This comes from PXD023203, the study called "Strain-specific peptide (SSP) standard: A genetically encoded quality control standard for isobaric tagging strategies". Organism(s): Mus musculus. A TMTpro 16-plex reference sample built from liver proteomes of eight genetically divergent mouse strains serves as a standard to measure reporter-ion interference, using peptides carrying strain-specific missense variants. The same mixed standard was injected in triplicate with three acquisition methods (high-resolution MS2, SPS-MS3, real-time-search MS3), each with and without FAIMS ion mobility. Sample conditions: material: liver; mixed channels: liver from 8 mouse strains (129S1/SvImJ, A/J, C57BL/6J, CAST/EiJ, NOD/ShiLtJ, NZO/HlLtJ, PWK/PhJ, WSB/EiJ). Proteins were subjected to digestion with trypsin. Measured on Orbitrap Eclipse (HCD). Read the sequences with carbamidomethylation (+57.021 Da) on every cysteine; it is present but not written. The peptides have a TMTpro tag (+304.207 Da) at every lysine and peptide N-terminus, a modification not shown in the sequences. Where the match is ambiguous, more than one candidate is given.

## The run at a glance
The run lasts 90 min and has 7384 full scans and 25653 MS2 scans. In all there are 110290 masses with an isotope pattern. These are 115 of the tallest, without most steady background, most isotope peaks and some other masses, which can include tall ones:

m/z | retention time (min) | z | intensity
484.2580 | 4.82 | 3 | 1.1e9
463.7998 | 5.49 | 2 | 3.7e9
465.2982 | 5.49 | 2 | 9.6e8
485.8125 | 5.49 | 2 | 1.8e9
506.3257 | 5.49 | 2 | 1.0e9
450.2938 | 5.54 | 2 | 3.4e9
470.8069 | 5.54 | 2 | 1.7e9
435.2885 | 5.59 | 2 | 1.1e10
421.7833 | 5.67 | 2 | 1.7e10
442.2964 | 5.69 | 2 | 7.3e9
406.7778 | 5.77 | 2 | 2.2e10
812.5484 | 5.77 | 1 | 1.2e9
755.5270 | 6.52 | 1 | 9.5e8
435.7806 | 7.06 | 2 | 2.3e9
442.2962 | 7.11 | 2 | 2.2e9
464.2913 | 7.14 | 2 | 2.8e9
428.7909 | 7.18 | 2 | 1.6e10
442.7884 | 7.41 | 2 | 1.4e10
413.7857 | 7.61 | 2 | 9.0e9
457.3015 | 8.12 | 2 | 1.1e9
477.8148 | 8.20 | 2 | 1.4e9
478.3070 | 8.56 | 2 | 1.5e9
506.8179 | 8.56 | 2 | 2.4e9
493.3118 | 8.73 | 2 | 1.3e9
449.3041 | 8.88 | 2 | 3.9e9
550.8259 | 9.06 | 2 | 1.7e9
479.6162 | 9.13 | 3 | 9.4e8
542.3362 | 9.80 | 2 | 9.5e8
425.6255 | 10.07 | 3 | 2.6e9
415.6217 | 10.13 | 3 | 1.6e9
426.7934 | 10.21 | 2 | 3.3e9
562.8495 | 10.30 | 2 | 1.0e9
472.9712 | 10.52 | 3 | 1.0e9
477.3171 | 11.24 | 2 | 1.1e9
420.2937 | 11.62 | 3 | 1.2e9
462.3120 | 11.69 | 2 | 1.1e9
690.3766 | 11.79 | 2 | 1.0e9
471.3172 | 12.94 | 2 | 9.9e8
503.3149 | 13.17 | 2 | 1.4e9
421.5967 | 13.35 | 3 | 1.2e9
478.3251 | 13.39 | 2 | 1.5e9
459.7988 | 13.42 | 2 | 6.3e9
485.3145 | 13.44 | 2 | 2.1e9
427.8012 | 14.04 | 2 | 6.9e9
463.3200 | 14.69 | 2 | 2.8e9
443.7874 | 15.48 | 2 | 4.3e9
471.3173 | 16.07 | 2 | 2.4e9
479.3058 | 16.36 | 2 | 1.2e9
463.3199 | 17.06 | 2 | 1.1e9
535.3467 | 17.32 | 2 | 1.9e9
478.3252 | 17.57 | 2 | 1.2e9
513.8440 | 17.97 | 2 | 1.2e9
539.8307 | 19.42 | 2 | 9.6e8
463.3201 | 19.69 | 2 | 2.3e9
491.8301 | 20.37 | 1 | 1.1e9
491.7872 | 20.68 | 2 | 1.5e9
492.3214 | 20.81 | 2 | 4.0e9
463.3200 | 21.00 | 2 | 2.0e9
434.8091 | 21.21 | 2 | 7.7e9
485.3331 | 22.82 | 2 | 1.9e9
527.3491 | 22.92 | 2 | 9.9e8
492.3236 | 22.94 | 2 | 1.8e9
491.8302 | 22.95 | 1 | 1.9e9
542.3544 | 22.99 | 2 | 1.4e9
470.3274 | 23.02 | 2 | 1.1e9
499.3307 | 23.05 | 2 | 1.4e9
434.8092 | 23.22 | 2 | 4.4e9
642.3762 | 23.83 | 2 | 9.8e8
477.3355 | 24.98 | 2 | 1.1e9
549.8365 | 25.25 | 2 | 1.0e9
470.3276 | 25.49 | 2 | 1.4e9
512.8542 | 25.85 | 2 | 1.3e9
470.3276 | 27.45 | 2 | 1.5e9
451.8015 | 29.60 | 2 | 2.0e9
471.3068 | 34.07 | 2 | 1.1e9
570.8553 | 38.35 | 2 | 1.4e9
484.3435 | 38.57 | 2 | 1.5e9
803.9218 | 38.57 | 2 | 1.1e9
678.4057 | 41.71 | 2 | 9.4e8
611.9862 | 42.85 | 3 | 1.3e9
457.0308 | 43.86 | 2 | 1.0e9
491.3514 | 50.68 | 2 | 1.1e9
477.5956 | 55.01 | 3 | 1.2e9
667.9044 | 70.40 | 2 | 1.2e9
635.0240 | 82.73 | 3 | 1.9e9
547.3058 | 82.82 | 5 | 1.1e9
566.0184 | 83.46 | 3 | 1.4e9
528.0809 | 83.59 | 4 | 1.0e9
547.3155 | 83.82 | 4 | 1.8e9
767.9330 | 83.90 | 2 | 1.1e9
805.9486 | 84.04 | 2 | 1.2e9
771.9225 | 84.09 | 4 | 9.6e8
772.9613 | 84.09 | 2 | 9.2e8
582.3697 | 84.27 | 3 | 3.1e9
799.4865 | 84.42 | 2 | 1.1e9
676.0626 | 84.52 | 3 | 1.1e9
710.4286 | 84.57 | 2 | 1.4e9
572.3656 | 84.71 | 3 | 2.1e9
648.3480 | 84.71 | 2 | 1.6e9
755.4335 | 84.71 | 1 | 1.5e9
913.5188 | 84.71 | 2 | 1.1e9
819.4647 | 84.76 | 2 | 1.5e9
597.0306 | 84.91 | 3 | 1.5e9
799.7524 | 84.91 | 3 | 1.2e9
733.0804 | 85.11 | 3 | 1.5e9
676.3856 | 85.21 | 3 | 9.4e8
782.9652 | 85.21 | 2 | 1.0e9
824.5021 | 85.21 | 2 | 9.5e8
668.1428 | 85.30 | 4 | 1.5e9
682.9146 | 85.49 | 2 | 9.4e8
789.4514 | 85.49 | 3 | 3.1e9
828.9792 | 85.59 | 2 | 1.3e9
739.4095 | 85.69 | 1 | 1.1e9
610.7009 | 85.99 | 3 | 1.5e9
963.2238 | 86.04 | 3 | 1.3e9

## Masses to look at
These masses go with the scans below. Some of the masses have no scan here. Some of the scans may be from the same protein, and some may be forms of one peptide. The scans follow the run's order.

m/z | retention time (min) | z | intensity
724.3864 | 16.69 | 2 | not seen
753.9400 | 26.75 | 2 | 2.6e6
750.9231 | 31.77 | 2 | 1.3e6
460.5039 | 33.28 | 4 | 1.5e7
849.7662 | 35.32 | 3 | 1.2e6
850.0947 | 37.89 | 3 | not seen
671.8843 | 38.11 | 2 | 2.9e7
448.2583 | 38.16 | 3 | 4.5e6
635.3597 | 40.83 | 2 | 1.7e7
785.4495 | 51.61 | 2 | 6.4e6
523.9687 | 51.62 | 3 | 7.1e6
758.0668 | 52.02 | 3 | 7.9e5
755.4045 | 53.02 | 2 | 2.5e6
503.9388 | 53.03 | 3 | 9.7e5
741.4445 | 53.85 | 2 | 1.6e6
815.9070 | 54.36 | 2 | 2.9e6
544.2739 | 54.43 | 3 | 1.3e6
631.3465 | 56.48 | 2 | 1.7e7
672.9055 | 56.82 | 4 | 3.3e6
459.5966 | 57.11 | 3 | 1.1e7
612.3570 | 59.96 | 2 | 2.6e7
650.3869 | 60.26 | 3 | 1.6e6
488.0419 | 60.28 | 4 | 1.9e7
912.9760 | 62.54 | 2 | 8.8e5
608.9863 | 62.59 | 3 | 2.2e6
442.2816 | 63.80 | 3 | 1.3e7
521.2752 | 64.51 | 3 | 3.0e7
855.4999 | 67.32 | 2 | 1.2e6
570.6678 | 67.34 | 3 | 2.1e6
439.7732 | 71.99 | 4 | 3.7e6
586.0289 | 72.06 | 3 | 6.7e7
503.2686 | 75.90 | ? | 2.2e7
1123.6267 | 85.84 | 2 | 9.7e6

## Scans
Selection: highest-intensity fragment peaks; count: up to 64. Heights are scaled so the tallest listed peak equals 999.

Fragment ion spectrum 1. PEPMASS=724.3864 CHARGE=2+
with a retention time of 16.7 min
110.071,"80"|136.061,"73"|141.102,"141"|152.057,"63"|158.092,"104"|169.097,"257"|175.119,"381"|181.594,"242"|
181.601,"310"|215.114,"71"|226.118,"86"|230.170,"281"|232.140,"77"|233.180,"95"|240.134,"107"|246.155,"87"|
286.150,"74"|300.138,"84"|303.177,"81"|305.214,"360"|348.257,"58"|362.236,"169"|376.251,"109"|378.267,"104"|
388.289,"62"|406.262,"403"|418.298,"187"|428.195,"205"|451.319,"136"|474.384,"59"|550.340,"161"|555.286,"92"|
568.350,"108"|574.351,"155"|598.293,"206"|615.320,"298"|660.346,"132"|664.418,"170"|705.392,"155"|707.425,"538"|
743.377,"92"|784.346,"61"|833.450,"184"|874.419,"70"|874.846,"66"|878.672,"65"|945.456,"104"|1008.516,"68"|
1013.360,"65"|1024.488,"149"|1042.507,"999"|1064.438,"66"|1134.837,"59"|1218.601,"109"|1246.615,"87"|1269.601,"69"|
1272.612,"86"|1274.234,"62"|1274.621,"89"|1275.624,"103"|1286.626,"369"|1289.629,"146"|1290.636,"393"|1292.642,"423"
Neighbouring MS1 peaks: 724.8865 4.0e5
Interpretation: TPAMQPAGSAGR - firm, 99%
From: a variant or close relative of Cordon-bleu protein-like 1 (Cobll1, Q3UMF0)
Annotated peaks:
175.119,y1 +R
232.140,y2 +G
303.177,y3 +A
615.320,y7
743.377,y8 +Q
874.419,y9 +M
945.456,y10 +A
1042.507,y11 +P
406.262,b1 +T
574.351,b3 +PA
705.392,b4 +M
833.450,b5 +Q
158.092,y1-NH3
215.114,y2-NH3
286.150,y3-NH3
598.293,y7-NH3
1024.488,y11-H2O
378.267,a1
226.118,int PAG
300.138,int PAM
428.195,int PAMQ
305.214,cleaved tag

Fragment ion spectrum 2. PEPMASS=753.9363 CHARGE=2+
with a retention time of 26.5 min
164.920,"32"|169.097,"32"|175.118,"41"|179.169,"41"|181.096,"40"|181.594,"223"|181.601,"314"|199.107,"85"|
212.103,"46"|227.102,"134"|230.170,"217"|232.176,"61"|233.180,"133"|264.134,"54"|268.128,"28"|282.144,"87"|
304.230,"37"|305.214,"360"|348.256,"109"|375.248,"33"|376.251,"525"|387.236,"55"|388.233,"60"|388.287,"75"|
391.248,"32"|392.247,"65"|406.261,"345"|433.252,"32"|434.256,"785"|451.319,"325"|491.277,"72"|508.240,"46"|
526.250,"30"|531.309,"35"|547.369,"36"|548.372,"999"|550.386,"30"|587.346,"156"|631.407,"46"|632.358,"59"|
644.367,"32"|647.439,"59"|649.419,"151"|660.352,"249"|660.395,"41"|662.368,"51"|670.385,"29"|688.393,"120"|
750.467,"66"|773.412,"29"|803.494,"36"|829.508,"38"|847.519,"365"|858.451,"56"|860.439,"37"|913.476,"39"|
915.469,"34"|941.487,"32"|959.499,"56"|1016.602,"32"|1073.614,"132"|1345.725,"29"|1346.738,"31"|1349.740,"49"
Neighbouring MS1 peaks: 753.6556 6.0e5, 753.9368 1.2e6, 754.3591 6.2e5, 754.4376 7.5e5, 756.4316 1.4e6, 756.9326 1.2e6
Interpretation: EPEPTTPK - firm, 99%
From: Proteoglycan 4 (Prg4, Q9JM99)
Annotated peaks:
451.319,y1 +K
548.372,y2 +P
649.419,y3 +T
750.467,y4 +T
847.519,y5 +P
1073.614,y7 +PE
434.256,b1 +E
531.309,b2 +P
660.352,b3 +E
858.451,b5 +PT
959.499,b6 +T
631.407,y3-H2O
829.508,y5-H2O
941.487,b6-H2O
406.261,a1
632.358,a3
181.096,int PT-H2O
199.107,int PT
227.102,int PE
526.250,int PEPTT
305.214,cleaved tag

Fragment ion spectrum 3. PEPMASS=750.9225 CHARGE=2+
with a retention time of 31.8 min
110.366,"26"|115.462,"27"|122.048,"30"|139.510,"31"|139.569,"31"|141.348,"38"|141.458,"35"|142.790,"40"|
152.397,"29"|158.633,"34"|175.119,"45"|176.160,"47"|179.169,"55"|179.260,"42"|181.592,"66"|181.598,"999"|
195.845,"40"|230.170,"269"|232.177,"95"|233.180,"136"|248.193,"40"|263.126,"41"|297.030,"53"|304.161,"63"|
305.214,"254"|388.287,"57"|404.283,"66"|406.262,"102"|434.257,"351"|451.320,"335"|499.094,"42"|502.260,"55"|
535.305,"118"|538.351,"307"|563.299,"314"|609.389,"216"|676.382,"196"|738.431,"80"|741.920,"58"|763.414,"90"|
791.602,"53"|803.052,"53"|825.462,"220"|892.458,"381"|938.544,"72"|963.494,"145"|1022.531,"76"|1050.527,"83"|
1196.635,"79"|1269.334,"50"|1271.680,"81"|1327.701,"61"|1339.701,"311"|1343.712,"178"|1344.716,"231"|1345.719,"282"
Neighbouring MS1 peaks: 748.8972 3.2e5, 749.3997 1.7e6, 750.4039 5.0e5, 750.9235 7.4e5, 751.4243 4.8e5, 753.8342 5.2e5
Interpretation: EELSEASK - firm, 99%
From: Cordon-bleu protein-like 1 (Cobll1, Q3UMF0)
Annotated peaks:
451.320,y1 +K
538.351,y2 +S
609.389,y3 +A
738.431,y4 +E
825.462,y5 +S
938.544,y6 +L
434.257,b1 +E
563.299,b2 +E
676.382,b3 +L
763.414,b4 +S
892.458,b5 +E
963.494,b6 +A
1050.527,b7 +S
406.262,a1
535.305,a2
1022.531,a7
741.920,precursor-H2O²⁺
305.214,cleaved tag

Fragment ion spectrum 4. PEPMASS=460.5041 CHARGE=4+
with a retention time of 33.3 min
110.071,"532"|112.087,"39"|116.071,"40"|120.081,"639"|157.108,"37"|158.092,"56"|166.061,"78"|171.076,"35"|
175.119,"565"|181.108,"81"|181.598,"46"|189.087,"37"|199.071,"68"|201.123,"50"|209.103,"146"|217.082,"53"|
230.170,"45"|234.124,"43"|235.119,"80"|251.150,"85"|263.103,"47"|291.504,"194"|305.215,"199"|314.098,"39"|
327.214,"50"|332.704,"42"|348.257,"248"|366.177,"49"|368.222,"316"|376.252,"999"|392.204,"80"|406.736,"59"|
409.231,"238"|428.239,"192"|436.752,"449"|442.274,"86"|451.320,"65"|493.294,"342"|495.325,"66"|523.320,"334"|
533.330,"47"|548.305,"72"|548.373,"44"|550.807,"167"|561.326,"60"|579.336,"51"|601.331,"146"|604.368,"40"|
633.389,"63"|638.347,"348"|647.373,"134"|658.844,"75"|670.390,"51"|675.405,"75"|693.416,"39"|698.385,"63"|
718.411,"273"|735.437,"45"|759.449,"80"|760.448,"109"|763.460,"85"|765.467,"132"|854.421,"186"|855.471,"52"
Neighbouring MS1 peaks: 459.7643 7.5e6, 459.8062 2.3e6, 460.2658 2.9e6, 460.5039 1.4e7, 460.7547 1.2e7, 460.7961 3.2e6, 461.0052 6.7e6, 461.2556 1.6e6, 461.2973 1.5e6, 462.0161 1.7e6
Interpretation: AFDTDIHAVRPHR - firm, 99%
From: Histidine ammonia-lyase (Hal, P35492)
Annotated peaks:
175.119,y1 +R
409.231,y3 +PH
332.704,y5²⁺ +VR
735.437,y6 +A
368.222,y6²⁺
436.752,y7²⁺ +H
291.504,y7³⁺
493.294,y8²⁺ +I
550.807,y9²⁺ +D
601.331,y10²⁺ +T
658.844,y11²⁺ +D
376.252,b1 +A
523.320,b2 +F
638.347,b3 +D
854.421,b5 +TD
157.108,y1-H2O
158.092,y1-NH3
392.204,y3-NH3
548.305,y4-NH3
647.373,y5-NH3
718.411,y6-NH3
855.471,y7-NH3
428.239,y7-NH3²⁺
348.257,a1
495.325,a2
181.108,int HA-CO
189.087,int DT-CO
199.071,int DT-H2O
209.103,int HA
217.082,int DT
235.119,int PH
251.150,int IH
263.103,int FD
327.214,int AVR
366.177,int DIH
110.071,imm(H)
112.087,imm(R-NH3)
120.081,imm(F)
305.215,cleaved tag

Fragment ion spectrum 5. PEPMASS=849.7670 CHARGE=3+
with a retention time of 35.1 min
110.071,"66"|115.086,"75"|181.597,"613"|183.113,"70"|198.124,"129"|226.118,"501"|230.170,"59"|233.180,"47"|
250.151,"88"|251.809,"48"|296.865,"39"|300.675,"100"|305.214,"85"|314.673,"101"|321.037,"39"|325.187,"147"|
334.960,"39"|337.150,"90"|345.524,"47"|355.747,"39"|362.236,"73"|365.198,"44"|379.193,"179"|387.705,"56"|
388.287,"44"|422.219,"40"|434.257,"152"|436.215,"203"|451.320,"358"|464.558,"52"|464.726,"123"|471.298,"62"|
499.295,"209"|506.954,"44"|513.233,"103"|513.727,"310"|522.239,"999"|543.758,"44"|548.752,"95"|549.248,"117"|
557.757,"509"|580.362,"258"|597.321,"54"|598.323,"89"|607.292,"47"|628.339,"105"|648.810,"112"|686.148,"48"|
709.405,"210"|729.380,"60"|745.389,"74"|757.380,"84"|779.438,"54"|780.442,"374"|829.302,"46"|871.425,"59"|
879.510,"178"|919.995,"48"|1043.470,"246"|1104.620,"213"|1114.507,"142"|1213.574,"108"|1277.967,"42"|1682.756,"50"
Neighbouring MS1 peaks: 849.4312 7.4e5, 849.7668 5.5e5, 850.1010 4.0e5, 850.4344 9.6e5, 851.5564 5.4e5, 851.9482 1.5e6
Interpretation: GHEENGDAVTEPQVAEEK - firm, 99%
From: ATP-binding cassette sub-family F member 2 (Abcf2, Q99LE6)
Annotated peaks:
451.320,y1 +K
580.362,y2 +E
709.405,y3 +E
780.442,y4 +A
879.510,y5 +V
1104.620,y7 +PQ
362.236,b1 +G
499.295,b2 +H
250.151,b2²⁺
628.339,b3 +E
314.673,b3²⁺
757.380,b4 +E
379.193,b4²⁺
871.425,b5 +N
436.215,b5²⁺
464.726,b6²⁺ +G
1043.470,b7 +D
522.239,b7²⁺
1114.507,b8 +A
557.757,b8²⁺
1213.574,b9 +V
607.292,b9²⁺
513.233,b7-H2O²⁺
513.727,b7-NH3²⁺
548.752,b8-H2O²⁺
549.248,b8-NH3²⁺
648.810,b10-H2O²⁺
471.298,a2
729.380,a4
198.124,int PQ-CO
226.118,int PQ
325.187,int PQV
110.071,imm(H)
305.214,cleaved tag

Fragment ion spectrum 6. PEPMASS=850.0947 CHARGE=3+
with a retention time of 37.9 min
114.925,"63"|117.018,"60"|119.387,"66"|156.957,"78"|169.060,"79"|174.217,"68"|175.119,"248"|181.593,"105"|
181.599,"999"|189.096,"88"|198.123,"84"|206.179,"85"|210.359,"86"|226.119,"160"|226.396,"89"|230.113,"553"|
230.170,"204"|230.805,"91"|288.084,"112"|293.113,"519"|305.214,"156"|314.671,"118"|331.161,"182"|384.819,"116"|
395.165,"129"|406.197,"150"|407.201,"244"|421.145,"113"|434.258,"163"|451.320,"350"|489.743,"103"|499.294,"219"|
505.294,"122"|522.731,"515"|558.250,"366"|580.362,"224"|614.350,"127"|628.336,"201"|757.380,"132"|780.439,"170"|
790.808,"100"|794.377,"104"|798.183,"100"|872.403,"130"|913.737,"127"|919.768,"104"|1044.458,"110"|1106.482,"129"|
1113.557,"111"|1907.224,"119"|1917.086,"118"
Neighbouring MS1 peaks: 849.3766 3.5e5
Compared with scan 5, this peptide measures about 0.98 Da heavier. The peaks in common include scan 5's b2, b3, b3²⁺, b4, y1, y2 and y4. Moved by the same mass, divided by the ion's charge: that scan's b5 to 872.403, b7 to 1044.458, b7²⁺ to 522.731, b8²⁺ to 558.250.
Interpretation: GHEEN(deam)GDAVTEPQVAEEK - firm, 99%
From: ATP-binding cassette sub-family F member 2 (Abcf2, Q99LE6)
Annotated peaks:
451.320,y1 +K
580.362,y2 +E
780.439,y4 +AE
499.294,b2 +GH
628.336,b3 +E
314.671,b3²⁺
757.380,b4 +E
872.403,b5 +N(deam)
1044.458,b7 +GD
522.731,b7²⁺
558.250,b8²⁺ +A
288.084,int N(deam)GD
305.214,cleaved tag

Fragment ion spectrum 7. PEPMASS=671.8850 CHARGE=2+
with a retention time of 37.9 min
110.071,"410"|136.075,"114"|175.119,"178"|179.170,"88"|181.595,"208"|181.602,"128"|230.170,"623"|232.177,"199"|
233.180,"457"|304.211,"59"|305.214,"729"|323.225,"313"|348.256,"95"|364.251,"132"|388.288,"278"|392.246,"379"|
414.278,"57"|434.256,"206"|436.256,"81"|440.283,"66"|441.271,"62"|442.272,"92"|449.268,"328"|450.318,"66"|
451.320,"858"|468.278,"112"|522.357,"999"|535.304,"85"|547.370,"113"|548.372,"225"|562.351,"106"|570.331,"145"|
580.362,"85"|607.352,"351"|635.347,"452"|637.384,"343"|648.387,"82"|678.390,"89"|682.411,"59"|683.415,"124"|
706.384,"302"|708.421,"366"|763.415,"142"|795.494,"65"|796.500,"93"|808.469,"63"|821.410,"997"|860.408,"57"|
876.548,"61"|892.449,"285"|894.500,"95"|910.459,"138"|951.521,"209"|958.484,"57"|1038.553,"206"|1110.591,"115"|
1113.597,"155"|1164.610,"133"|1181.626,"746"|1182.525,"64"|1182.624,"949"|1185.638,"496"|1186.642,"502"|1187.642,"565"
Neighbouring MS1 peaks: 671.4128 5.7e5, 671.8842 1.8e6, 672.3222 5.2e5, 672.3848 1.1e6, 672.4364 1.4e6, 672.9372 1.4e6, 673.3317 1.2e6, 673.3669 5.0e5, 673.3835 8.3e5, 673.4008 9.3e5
Interpretation: SGWADAK - firm, 99%
From: Histidine ammonia-lyase (Hal, P35492)
Annotated peaks:
451.320,y1 +K
522.357,y2 +A
637.384,y3 +D
708.421,y4 +A
894.500,y5 +W
951.521,y6 +G
392.246,b1 +S
449.268,b2 +G
635.347,b3 +W
706.384,b4 +A
821.410,b5 +D
892.449,b6 +A
364.251,a1
607.352,a3
678.390,a4
305.214,cleaved tag

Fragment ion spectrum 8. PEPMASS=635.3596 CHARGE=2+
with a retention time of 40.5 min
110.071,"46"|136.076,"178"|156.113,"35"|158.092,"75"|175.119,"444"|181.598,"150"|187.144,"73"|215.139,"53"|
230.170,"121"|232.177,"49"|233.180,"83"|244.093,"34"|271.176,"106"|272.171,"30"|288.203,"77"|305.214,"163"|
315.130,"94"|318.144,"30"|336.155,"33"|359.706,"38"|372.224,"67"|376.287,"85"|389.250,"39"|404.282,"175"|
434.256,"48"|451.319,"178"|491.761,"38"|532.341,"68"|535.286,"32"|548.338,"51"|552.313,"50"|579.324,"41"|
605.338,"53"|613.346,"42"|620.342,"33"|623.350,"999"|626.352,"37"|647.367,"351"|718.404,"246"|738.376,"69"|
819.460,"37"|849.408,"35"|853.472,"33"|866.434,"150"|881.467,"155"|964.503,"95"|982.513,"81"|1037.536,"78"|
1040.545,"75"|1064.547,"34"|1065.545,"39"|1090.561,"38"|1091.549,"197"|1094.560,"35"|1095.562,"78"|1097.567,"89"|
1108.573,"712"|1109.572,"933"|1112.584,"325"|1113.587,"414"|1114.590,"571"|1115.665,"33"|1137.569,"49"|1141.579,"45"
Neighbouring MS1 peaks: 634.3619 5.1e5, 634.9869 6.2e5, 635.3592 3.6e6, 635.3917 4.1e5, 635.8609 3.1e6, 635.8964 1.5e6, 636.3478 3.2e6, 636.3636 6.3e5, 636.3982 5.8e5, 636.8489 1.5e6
Interpretation: VQDAYTLR - firm, 99%
From: Histidine ammonia-lyase (Hal, P35492)
Annotated peaks:
175.119,y1 +R
288.203,y2 +L
389.250,y3 +T
552.313,y4 +Y
623.350,y5 +A
738.376,y6 +D
866.434,y7 +Q
404.282,b1 +V
532.341,b2 +Q
647.367,b3 +D
718.404,b4 +A
881.467,b5 +Y
982.513,b6 +T
158.092,y1-NH3
271.176,y2-NH3
372.224,y3-NH3
535.286,y4-NH3
605.338,y5-H2O
849.408,y7-NH3
964.503,b6-H2O
376.287,a1
853.472,a5
626.352,precursor-H2O²⁺
187.144,int TL-CO
215.139,int TL
244.093,int QD
315.130,int QDA
318.144,int AYT-H2O
336.155,int AYT
136.076,imm(Y)
305.214,cleaved tag

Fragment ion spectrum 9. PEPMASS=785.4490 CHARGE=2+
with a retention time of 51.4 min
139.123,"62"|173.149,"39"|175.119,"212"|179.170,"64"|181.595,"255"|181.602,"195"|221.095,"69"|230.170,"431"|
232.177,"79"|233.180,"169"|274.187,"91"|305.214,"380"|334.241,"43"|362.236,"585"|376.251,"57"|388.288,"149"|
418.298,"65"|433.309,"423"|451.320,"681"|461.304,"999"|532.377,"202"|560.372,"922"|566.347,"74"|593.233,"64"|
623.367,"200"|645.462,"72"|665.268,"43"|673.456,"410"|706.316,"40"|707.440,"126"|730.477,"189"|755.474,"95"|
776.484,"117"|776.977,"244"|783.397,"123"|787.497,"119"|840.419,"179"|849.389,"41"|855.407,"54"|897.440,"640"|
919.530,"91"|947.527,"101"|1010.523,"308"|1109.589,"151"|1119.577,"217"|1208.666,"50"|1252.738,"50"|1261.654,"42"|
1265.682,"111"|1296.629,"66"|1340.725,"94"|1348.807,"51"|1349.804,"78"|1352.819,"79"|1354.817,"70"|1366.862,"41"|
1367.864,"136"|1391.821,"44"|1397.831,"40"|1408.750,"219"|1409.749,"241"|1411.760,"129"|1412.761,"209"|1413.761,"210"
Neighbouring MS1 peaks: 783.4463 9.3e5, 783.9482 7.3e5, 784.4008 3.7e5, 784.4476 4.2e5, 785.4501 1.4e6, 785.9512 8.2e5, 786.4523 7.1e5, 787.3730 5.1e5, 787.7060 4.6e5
Interpretation: GVVLGGCGDK - firm, 99%
From: 4-aminobutyrate aminotransferase, mitochondrial (Abat, P61922)
Annotated peaks:
451.320,y1 +K
566.347,y2 +D
623.367,y3 +G
783.397,y4 +C
840.419,y5 +G
897.440,y6 +G
1010.523,y7 +L
1109.589,y8 +V
1208.666,y9 +V
362.236,b1 +G
461.304,b2 +V
560.372,b3 +V
673.456,b4 +L
730.477,b5 +G
787.497,b6 +G
947.527,b7 +C
1119.577,b9 +GD
334.241,a1
433.309,a2
532.377,a3
645.462,a4
919.530,a7
305.214,cleaved tag

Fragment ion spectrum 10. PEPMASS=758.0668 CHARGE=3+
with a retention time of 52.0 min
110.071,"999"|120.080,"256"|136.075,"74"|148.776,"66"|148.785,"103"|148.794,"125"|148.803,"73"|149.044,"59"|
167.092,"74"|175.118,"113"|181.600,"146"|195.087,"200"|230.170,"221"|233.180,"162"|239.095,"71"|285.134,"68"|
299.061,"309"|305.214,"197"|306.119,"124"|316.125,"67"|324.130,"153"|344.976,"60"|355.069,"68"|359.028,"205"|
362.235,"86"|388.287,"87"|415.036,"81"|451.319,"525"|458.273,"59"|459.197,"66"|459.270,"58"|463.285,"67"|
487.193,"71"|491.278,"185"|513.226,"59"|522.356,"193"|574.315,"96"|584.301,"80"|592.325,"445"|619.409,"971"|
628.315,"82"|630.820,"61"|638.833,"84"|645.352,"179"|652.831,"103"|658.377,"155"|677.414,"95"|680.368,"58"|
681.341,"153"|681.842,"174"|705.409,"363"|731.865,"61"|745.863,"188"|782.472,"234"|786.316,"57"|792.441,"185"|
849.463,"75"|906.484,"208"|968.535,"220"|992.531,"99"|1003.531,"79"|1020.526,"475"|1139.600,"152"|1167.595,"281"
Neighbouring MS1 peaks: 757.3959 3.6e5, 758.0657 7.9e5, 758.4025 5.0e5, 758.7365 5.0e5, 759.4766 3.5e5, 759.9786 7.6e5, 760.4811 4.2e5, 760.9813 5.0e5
Interpretation: GETISGGNFHGEYPAK - firm, 99%
From: Histidine ammonia-lyase (Hal, P35492)
Annotated peaks:
451.319,y1 +K
522.356,y2 +A
619.409,y3 +P
782.472,y4 +Y
968.535,y6 +GE
362.235,b1 +G
491.278,b2 +E
592.325,b3 +T
705.409,b4 +I
792.441,b5 +S
849.463,b6 +G
906.484,b7 +G
1020.526,b8 +N
1167.595,b9 +F
652.831,b10²⁺ +H
681.341,b11²⁺ +G
745.863,b12²⁺ +E
574.315,b3-H2O
463.285,a2
677.414,a4
992.531,a8
1139.600,a9
167.092,int HG-CO
195.087,int HG
285.134,int FH
306.119,int HGE-H2O
316.125,int SGGN
324.130,int HGE
487.193,int HGEY
110.071,imm(H)
120.080,imm(F)
136.075,imm(Y)
305.214,cleaved tag
681.842,b11²⁺ M+1

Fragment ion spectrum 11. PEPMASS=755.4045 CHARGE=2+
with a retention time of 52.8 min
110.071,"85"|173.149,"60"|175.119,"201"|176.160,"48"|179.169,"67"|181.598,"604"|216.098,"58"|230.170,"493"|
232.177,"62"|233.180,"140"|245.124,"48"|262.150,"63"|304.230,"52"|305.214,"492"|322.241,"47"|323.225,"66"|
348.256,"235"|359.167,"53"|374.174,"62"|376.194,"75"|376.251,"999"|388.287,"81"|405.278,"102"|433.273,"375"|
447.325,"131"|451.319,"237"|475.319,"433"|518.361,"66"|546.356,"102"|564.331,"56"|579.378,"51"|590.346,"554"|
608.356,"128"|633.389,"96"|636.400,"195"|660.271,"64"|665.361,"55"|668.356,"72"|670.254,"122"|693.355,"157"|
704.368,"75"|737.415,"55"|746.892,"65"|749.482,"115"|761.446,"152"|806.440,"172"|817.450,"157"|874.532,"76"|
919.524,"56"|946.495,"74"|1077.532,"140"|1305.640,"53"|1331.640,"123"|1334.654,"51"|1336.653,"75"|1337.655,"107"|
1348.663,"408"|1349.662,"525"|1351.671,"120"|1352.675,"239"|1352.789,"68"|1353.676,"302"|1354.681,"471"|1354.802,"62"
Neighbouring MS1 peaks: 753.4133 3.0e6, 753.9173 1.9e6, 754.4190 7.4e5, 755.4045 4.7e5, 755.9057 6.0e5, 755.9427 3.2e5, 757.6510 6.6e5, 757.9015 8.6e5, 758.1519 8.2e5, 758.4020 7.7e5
Interpretation: QMELLNTNSR - firm, 99%
From: Ethanolamine-phosphate phospho-lyase (Etnppl, Q8BWU8)
Annotated peaks:
175.119,y1 +R
262.150,y2 +S
376.194,y3 +N
704.368,y6 +LNT
817.450,y7 +L
946.495,y8 +E
1077.532,y9 +M
433.273,b1 +Q
693.355,b3 +ME
806.440,b4 +L
919.524,b5 +L
245.124,y2-NH3
359.167,y3-NH3
405.278,a1
665.361,a3
746.892,precursor-NH3²⁺
305.214,cleaved tag

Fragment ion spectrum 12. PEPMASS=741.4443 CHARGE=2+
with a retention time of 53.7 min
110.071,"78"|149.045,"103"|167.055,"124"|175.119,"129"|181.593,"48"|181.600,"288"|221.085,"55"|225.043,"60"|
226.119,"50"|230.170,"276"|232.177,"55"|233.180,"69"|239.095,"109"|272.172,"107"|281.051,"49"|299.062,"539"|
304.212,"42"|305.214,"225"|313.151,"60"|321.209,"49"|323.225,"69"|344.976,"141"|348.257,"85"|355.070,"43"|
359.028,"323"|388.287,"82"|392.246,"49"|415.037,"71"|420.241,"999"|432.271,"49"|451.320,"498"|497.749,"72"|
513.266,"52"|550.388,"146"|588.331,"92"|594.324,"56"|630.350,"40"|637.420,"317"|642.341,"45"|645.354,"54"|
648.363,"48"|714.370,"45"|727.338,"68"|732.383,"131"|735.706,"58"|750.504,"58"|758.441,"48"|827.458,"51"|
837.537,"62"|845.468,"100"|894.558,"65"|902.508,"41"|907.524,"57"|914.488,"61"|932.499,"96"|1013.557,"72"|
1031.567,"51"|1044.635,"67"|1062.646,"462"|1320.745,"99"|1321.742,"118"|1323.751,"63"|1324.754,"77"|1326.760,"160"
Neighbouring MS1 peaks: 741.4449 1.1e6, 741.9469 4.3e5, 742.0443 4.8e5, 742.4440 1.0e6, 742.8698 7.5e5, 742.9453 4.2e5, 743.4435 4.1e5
Interpretation: DPAGSISVK - firm, 99%
From: Cordon-bleu protein-like 1 (Cobll1, Q3UMF0)
Annotated peaks:
451.320,y1 +K
550.388,y2 +V
637.420,y3 +S
750.504,y4 +I
837.537,y5 +S
894.558,y6 +G
1062.646,y8 +PA
420.241,b1 +D
588.331,b3 +PA
645.354,b4 +G
732.383,b5 +S
845.468,b6 +I
932.499,b7 +S
1031.567,b8 +V
1044.635,y8-H2O
714.370,b5-H2O
827.458,b6-H2O
914.488,b7-H2O
1013.557,b8-H2O
392.246,a1
226.119,int PAG
313.151,int PAGS
513.266,int PAGSIS
305.214,cleaved tag

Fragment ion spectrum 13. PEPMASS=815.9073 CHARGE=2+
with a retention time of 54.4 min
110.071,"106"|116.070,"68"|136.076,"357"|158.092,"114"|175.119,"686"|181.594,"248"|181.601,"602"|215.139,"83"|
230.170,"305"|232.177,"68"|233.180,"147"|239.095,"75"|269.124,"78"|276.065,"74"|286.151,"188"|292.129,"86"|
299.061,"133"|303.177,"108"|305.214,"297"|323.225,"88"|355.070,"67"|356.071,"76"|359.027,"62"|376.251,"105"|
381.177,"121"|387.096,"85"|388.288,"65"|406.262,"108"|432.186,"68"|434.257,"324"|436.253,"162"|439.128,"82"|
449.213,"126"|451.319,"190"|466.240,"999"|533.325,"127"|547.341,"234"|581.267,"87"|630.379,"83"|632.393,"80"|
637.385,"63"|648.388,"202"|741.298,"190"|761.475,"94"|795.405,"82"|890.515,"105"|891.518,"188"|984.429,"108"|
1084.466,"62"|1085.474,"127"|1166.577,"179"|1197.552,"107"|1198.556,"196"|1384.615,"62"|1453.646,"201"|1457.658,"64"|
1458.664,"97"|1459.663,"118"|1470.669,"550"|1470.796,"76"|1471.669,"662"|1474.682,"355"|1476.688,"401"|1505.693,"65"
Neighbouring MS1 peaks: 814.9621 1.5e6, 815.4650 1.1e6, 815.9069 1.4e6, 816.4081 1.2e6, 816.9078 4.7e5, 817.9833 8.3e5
Interpretation: ELTLECDYQR - firm, 99%
From: Atypical kinase COQ8A, mitochondrial (Coq8a, Q60936)
Annotated peaks:
175.119,y1 +R
303.177,y2 +Q
466.240,y3 +Y
581.267,y4 +D
741.298,y5 +C
1084.466,y8 +TLE
1197.552,y9 +L
434.257,b1 +E
547.341,b2 +L
648.388,b3 +T
761.475,b4 +L
890.515,b5 +E
158.092,y1-NH3
286.151,y2-NH3
449.213,y3-NH3
630.379,b3-H2O
406.262,a1
439.128,int CDY
136.076,imm(Y)
305.214,cleaved tag

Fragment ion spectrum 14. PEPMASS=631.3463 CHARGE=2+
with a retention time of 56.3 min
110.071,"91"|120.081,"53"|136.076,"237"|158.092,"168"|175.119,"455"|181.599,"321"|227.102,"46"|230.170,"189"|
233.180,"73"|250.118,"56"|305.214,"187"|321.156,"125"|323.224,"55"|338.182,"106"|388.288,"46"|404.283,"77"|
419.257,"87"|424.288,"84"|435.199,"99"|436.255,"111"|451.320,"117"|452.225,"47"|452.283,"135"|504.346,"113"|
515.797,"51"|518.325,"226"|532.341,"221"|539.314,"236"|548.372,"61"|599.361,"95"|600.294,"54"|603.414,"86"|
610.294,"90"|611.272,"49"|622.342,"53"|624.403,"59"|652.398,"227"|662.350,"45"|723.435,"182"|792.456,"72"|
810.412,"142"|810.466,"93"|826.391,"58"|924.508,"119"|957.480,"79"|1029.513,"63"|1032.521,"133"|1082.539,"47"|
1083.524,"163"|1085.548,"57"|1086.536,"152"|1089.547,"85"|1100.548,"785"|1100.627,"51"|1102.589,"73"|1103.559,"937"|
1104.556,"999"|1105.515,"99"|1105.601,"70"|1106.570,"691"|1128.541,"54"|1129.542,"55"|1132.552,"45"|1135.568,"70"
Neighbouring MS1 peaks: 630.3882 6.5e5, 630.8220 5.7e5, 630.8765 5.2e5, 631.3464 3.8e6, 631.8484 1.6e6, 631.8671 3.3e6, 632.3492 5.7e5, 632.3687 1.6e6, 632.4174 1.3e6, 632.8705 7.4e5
Interpretation: FSIASNYR - firm, 99%
From: Serine protease inhibitor A3K (Serpina3k, P07759)
Annotated peaks:
175.119,y1 +R
338.182,y2 +Y
452.225,y3 +N
610.294,y5 +AS
810.412,y7 +SI
452.283,b1 +F
539.314,b2 +S
652.398,b3 +I
723.435,b4 +A
810.466,b5 +S
924.508,b6 +N
158.092,y1-NH3
321.156,y2-NH3
435.199,y3-NH3
792.456,b5-H2O
424.288,a1
624.403,a3
622.342,precursor-H2O²⁺
120.081,imm(F)
136.076,imm(Y)
305.214,cleaved tag

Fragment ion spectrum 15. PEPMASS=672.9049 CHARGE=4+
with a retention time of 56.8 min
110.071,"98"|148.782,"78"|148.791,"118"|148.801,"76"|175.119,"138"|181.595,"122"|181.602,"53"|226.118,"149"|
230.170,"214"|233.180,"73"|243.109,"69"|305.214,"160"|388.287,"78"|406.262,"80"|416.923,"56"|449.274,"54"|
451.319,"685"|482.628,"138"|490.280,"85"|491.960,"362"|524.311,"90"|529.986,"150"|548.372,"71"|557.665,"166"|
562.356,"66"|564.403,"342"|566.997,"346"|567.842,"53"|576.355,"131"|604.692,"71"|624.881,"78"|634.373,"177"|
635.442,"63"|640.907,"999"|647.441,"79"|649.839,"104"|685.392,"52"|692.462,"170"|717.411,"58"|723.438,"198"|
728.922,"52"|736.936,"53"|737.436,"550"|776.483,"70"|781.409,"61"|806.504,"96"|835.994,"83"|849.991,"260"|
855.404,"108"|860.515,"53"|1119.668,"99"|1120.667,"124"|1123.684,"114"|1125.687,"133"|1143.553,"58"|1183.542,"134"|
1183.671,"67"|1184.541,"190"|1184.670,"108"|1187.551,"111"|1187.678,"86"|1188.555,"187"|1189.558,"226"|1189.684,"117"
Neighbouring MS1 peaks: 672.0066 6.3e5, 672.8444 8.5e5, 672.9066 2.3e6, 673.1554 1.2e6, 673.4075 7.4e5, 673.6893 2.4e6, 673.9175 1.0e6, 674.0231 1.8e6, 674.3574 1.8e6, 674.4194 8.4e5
Interpretation: RKEEPPQPQLANGALK - firm, 99%
From: GEL complex subunit OPTI (Rab5if, Q9CQT9)
Annotated peaks:
451.319,y1 +K
564.403,y2 +L
635.442,y3 +A
692.462,y4 +G
806.504,y5 +N
576.355,b4²⁺
624.881,b5²⁺ +P
416.923,b5³⁺
449.274,b6³⁺ +P
737.436,b7²⁺ +Q
491.960,b7³⁺
524.311,b8³⁺ +P
849.991,b9²⁺ +Q
566.997,b9³⁺
604.692,b10³⁺ +L
685.392,b13³⁺ +ANG
860.515,y6-NH3
567.842,b4-NH3²⁺
728.922,b7-NH3²⁺
243.109,int ANG
305.214,cleaved tag

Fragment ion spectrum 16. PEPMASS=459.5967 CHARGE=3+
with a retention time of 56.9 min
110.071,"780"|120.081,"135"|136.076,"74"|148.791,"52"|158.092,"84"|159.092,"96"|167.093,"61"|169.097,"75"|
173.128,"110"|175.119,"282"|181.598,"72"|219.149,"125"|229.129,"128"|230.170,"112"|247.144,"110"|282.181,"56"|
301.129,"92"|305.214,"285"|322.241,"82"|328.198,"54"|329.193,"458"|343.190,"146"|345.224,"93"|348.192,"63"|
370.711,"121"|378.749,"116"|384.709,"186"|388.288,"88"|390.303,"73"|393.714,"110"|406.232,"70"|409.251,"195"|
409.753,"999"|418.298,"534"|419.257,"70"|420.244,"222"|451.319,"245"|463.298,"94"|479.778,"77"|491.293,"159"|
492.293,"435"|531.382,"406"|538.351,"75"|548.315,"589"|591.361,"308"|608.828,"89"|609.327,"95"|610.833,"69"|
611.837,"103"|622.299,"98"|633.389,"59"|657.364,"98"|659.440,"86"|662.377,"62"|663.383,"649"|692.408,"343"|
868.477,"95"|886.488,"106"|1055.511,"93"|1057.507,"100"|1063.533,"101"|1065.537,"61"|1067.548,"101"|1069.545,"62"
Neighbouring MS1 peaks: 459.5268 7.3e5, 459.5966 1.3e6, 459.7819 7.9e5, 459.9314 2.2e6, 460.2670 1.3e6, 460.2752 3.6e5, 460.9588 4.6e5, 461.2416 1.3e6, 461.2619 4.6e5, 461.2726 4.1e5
Interpretation: WGHTVFVAR - firm, 99%
From: Aspartate dehydrogenase domain-containing protein (Aspdh, Q9DCQ2)
Annotated peaks:
175.119,y1 +R
345.224,y3 +VA
492.293,y4 +F
591.361,y5 +V
692.408,y6 +T
886.488,y8 +GH
491.293,b1 +W
548.315,b2 +G
343.190,b3²⁺ +H
393.714,b4²⁺ +T
158.092,y1-NH3
229.129,y2-NH3
328.198,y3-NH3
406.232,y7-H2O²⁺
868.477,y8-H2O
384.709,b4-H2O²⁺
463.298,a1
348.192,int TVF
110.071,imm(H)
120.081,imm(F)
159.092,imm(W)
305.214,cleaved tag

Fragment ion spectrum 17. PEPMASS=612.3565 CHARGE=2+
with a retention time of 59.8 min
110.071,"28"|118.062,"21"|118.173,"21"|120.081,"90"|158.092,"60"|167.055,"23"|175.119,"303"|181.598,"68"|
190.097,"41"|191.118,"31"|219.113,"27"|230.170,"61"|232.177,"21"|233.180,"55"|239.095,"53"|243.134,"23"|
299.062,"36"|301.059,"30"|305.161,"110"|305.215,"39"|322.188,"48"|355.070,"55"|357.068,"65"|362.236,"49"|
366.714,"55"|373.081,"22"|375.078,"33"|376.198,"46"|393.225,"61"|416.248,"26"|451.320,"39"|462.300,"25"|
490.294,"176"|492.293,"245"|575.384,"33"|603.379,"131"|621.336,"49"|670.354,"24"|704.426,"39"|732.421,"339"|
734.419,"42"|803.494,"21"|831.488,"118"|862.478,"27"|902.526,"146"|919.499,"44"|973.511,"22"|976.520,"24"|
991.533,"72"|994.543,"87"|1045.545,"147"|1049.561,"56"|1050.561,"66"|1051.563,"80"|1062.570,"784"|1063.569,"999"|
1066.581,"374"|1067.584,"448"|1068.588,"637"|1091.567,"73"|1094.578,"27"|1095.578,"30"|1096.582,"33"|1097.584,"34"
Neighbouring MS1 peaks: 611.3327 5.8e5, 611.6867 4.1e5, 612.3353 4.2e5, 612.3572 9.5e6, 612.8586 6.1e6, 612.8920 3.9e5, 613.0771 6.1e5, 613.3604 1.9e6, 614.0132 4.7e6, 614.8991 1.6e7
Interpretation: GQIEVAFR - firm, 99%
From: Histidine ammonia-lyase (Hal, P35492)
Annotated peaks:
175.119,y1 +R
322.188,y2 +F
393.225,y3 +A
492.293,y4 +V
621.336,y5 +E
734.419,y6 +I
862.478,y7 +Q
362.236,b1 +G
490.294,b2 +Q
603.379,b3 +I
732.421,b4 +E
831.488,b5 +V
902.526,b6 +A
158.092,y1-NH3
305.161,y2-NH3
376.198,y3-NH3
462.300,a2
575.384,a3
704.426,a4
803.494,a5
120.081,imm(F)
305.215,cleaved tag

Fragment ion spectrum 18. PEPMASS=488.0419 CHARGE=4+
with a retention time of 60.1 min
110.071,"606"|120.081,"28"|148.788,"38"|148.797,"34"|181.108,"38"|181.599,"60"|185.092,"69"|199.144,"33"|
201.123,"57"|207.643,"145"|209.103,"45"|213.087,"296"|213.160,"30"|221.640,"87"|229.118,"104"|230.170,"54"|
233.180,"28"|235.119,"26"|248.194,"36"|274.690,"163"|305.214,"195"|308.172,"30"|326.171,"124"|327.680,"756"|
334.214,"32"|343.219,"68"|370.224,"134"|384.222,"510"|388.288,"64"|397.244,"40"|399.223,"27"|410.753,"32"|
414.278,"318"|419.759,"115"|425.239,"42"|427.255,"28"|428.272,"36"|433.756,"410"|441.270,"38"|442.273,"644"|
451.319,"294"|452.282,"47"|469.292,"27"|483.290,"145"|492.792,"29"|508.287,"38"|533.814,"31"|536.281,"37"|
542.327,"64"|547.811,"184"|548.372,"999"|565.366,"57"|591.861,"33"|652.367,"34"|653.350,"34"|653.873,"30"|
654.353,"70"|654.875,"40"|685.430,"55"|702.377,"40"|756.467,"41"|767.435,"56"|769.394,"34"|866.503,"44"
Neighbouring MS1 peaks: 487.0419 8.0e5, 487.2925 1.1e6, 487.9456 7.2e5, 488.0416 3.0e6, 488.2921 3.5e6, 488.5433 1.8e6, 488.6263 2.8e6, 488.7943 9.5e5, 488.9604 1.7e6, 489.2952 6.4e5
Interpretation: HPDLVVEVAHPK - firm, 99%
From: Aspartate dehydrogenase domain-containing protein (Aspdh, Q9DCQ2)
Annotated peaks:
451.319,y1 +K
548.372,y2 +P
274.690,y2²⁺
685.430,y3 +H
343.219,y3²⁺
756.467,y4 +A
428.272,y5²⁺ +V
492.792,y6²⁺ +E
542.327,y7²⁺ +V
591.861,y8²⁺ +V
442.273,b1 +H
221.640,b1²⁺
654.353,b3 +PD
327.680,b3²⁺
767.435,b4 +L
384.222,b4²⁺
866.503,b5 +V
433.756,b5²⁺
483.290,b6²⁺ +V
547.811,b7²⁺ +E
370.224,y4-NH3²⁺
419.759,y5-NH3²⁺
533.814,y7-NH3²⁺
414.278,a1
181.108,int AH-CO
185.092,int PD-CO
199.144,int VV
201.123,int DL-CO
209.103,int AH
213.087,int PD
213.160,int LV
229.118,int DL
235.119,int HP
308.172,int VAH
326.171,int PDL
399.223,int VEVA
425.239,int PDLV
427.255,int DLVV
441.270,int LVVE
653.350,int PDLVVE
110.071,imm(H)
305.214,cleaved tag

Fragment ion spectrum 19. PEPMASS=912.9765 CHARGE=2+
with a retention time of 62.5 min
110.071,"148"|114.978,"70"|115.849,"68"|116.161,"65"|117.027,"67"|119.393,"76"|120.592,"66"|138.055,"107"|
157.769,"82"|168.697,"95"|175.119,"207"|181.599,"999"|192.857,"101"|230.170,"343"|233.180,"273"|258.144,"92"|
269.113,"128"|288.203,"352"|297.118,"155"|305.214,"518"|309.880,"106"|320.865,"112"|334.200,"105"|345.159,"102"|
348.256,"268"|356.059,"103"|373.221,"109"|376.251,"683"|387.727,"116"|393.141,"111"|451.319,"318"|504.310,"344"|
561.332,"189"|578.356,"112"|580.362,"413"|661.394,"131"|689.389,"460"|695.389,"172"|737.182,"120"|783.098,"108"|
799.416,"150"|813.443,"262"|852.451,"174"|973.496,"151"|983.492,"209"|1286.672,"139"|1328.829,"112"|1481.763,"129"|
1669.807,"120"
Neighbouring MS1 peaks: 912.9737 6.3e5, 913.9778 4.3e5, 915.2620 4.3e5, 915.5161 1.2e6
Interpretation: AQGQYMFDEK - firm, 99%
From: Ethanolamine-phosphate phospho-lyase (Etnppl, Q8BWU8)
Annotated peaks:
451.319,y1 +K
580.362,y2 +E
695.389,y3 +D
973.496,y5 +MF
376.251,b1 +A
504.310,b2 +Q
561.332,b3 +G
689.389,b4 +Q
852.451,b5 +Y
983.492,b6 +M
348.256,a1
661.394,a4
305.214,cleaved tag

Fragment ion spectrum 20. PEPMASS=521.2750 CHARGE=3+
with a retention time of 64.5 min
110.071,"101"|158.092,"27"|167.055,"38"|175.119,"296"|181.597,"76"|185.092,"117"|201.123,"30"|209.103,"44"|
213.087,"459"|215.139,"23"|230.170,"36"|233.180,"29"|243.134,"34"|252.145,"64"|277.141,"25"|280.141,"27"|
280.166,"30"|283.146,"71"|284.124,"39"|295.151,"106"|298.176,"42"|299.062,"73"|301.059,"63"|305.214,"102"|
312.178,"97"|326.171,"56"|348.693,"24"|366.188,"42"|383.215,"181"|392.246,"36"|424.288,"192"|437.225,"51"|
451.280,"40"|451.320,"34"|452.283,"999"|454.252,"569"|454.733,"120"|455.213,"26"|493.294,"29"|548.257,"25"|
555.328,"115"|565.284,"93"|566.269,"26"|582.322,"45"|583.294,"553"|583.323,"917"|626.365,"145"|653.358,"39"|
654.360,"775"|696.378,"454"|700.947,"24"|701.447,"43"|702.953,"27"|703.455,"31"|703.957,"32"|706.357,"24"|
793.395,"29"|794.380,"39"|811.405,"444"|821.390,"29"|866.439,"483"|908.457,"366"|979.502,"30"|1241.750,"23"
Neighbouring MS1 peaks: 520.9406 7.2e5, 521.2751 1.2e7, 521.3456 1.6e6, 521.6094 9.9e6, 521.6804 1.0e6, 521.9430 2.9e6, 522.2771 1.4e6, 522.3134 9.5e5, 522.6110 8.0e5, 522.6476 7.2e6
Interpretation: FMAPDIEAAHR - firm, 99%
From: Histidine ammonia-lyase (Hal, P35492)
Annotated peaks:
175.119,y1 +R
312.178,y2 +H
383.215,y3 +A
454.252,y4 +A
583.294,y5 +E
696.378,y6 +I
348.693,y6²⁺
811.405,y7 +D
908.457,y8 +P
454.733,y8²⁺
979.502,y9 +A
452.283,b1 +F
583.323,b2 +M
654.360,b3 +A
866.439,b5 +PD
158.092,y1-NH3
295.151,y2-NH3
366.188,y3-NH3
437.225,y4-NH3
565.284,y5-H2O
566.269,y5-NH3
283.146,y5-H2O²⁺
793.395,y7-H2O
794.380,y7-NH3
424.288,a1
555.328,a2
626.365,a3
185.092,int PD-CO
209.103,int AH
213.087,int PD
215.139,int IE-CO
243.134,int IE
280.141,int AAH
284.124,int APD
326.171,int PDI
455.213,int PDIE
110.071,imm(H)
305.214,cleaved tag

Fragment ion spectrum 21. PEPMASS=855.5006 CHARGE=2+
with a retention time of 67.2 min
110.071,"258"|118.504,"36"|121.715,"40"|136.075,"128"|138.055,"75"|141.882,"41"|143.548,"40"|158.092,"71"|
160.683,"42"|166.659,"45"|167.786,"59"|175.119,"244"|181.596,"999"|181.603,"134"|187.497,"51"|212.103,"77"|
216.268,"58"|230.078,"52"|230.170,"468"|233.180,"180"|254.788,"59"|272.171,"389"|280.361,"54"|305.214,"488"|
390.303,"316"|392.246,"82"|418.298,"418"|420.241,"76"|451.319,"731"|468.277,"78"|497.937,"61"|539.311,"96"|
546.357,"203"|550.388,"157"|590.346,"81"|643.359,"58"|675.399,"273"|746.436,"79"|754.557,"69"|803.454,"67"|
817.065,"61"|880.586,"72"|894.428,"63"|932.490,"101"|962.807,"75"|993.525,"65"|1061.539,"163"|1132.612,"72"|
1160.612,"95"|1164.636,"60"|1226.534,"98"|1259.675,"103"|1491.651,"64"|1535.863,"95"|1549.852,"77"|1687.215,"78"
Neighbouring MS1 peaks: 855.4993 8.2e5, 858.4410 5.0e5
Interpretation: IQEAGT(fo)EVVK - good, 90%
From: Malate dehydrogenase, mitochondrial (Mdh2, P08249)
Annotated peaks:
451.319,y1 +K
550.388,y2 +V
1164.636,y8
418.298,b1 +I
546.357,b2 +Q
675.399,b3 +E
746.436,b4 +A
803.454,b5 +G
1061.539,b7 +T(fo)E
1160.612,b8 +V
1259.675,b9 +V
390.303,a1
1132.612,a8
305.214,cleaved tag

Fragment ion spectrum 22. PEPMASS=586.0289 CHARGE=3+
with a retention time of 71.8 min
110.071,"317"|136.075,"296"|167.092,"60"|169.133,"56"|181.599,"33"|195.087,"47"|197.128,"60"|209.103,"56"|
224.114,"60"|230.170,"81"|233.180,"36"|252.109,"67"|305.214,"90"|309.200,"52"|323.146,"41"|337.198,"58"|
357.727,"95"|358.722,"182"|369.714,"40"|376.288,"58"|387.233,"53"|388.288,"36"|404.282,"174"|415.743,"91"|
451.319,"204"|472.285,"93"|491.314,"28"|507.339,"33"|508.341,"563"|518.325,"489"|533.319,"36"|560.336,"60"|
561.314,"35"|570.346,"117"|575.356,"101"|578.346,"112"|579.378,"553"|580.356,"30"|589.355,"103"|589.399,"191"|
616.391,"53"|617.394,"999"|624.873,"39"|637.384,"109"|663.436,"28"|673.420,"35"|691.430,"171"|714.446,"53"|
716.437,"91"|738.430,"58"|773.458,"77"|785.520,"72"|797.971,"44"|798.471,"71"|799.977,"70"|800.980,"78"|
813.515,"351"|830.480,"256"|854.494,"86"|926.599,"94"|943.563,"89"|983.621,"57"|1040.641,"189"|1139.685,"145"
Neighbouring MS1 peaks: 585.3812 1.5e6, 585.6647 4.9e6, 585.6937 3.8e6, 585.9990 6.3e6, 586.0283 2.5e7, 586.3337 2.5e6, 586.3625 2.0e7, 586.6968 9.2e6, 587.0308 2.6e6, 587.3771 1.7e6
Interpretation: VNVPVIGGHAGK - firm, 99%
From: Malate dehydrogenase, mitochondrial (Mdh2, P08249)
Annotated peaks:
451.319,y1 +K
508.341,y2 +G
579.378,y3 +A
716.437,y4 +H
358.722,y4²⁺
773.458,y5 +G
387.233,y5²⁺
830.480,y6 +G
415.743,y6²⁺
943.563,y7 +I
472.285,y7²⁺
1139.685,y9 +PV
570.346,y9²⁺
404.282,b1 +V
518.325,b2 +N
617.394,b3 +V
714.446,b4 +P
813.515,b5 +V
926.599,b6 +I
983.621,b7 +G
1040.641,b8 +G
589.355,b9²⁺ +H
624.873,b10²⁺ +A
491.314,y2-NH3
376.288,a1
589.399,a3
785.520,a5
580.356,precursor-NH3³⁺
167.092,int GH-CO
169.133,int VP-CO
195.087,int GH
197.128,int VP
209.103,int HA
252.109,int GGH
323.146,int GGHA
561.314,int PVIGGH
110.071,imm(H)
305.214,cleaved tag

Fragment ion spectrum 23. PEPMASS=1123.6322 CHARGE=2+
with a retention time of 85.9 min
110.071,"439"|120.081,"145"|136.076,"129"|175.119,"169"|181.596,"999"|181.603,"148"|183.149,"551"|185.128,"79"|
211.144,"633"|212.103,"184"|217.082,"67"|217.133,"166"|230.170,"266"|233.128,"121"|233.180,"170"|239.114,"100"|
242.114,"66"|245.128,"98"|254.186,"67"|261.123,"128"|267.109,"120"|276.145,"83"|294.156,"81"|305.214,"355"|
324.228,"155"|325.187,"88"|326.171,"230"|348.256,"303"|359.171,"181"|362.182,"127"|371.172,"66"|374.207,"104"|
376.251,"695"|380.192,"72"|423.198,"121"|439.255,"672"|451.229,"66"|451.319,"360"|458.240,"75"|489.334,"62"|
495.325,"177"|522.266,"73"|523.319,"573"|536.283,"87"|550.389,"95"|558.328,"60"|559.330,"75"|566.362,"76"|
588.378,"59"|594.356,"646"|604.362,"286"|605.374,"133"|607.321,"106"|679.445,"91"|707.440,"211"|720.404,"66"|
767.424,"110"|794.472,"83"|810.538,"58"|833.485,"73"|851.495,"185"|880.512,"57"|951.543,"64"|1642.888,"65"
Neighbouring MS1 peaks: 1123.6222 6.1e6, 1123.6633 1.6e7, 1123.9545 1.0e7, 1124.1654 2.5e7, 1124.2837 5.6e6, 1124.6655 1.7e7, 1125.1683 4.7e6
Interpretation: ALDYLAIGVHELAAISER via the M+1 peak - tentative, 55%
From: Histidine ammonia-lyase (Hal, P35492), if the peptide is right
Annotated peaks:
175.119,y1 +R
376.251,b1 +A
489.334,b2 +L
604.362,b3 +D
767.424,b4 +Y
880.512,b5 +L
951.543,b6 +A
348.256,a1
110.071,imm(H)
136.076,imm(Y)
305.214,cleaved tag

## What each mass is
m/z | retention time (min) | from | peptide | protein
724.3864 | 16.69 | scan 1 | TPAMQPAGSAGR | a variant or close relative of Cobll1
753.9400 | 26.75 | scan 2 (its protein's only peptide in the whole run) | EPEPTTPK | Prg4 (rests on one peptide)
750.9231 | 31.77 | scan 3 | EELSEASK | Cobll1
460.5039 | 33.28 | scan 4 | AFDTDIHAVRPHR | Hal
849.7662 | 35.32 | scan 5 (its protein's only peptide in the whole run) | GHEENGDAVTEPQVAEEK | Abcf2 (rests on one peptide)
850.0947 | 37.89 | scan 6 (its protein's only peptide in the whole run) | GHEEN(deam)GDAVTEPQVAEEK | Abcf2 (rests on one peptide)
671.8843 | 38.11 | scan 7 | SGWADAK | Hal
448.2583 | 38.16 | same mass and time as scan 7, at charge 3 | SGWADAK | Hal
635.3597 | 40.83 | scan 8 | VQDAYTLR | Hal
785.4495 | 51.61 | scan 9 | GVVLGGCGDK | Abat
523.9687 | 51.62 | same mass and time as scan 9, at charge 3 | GVVLGGCGDK | Abat
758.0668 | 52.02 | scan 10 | GETISGGNFHGEYPAK | Hal
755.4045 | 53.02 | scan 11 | QMELLNTNSR | Etnppl
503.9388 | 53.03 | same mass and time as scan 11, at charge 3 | QMELLNTNSR | Etnppl
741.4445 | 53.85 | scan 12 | DPAGSISVK | Cobll1
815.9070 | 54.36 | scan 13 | ELTLECDYQR | Coq8a
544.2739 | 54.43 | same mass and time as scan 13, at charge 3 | ELTLECDYQR | Coq8a
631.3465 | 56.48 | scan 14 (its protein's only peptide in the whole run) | FSIASNYR | Serpina3k (rests on one peptide)
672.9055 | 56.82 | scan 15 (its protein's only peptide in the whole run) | RKEEPPQPQLANGALK | Rab5if (rests on one peptide)
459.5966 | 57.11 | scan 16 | WGHTVFVAR | Aspdh
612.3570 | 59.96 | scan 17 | GQIEVAFR | Hal
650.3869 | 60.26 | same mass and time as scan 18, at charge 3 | HPDLVVEVAHPK | Aspdh
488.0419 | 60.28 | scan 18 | HPDLVVEVAHPK | Aspdh
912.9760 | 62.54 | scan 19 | AQGQYMFDEK | Etnppl
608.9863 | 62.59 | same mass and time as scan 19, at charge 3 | AQGQYMFDEK | Etnppl
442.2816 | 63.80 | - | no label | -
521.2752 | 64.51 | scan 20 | FMAPDIEAAHR | Hal
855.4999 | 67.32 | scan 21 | IQEAGT(fo)EVVK | Mdh2
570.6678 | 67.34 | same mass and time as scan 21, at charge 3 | IQEAGT(fo)EVVK | Mdh2
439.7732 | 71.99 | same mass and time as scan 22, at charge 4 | VNVPVIGGHAGK | Mdh2
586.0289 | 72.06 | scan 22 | VNVPVIGGHAGK | Mdh2
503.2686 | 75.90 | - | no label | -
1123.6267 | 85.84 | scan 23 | ALDYLAIGVHELAAISER via the M+1 peak (uncertain) | Hal, if the peptide is right

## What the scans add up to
- Scans 1, 3 and 12: 3 peptides of Cordon-bleu protein-like 1 (Cobll1, Q3UMF0) or of its close relatives.
- Scans 4, 7, 8, 10, 17 and 20: 6 peptides of Histidine ammonia-lyase (Hal, P35492). These scans cover residues 278-284, 347-367, 391-398, 436-451 and 595-605 of its 657 residues. Scan 23 may belong here too.
- Scans 11 and 19: 2 peptides of Ethanolamine-phosphate phospho-lyase (Etnppl, Q8BWU8). These scans cover residues 36-45 and 73-82 of its 499 residues.
- Scans 16 and 18: 2 peptides of Aspartate dehydrogenase domain-containing protein (Aspdh, Q9DCQ2). These scans cover residues 71-82 and 121-129 of its 287 residues.
- Scans 21 and 22: 2 peptides of Malate dehydrogenase, mitochondrial (Mdh2, P08249). These scans cover residues 192-203 and 230-239 of its 338 residues.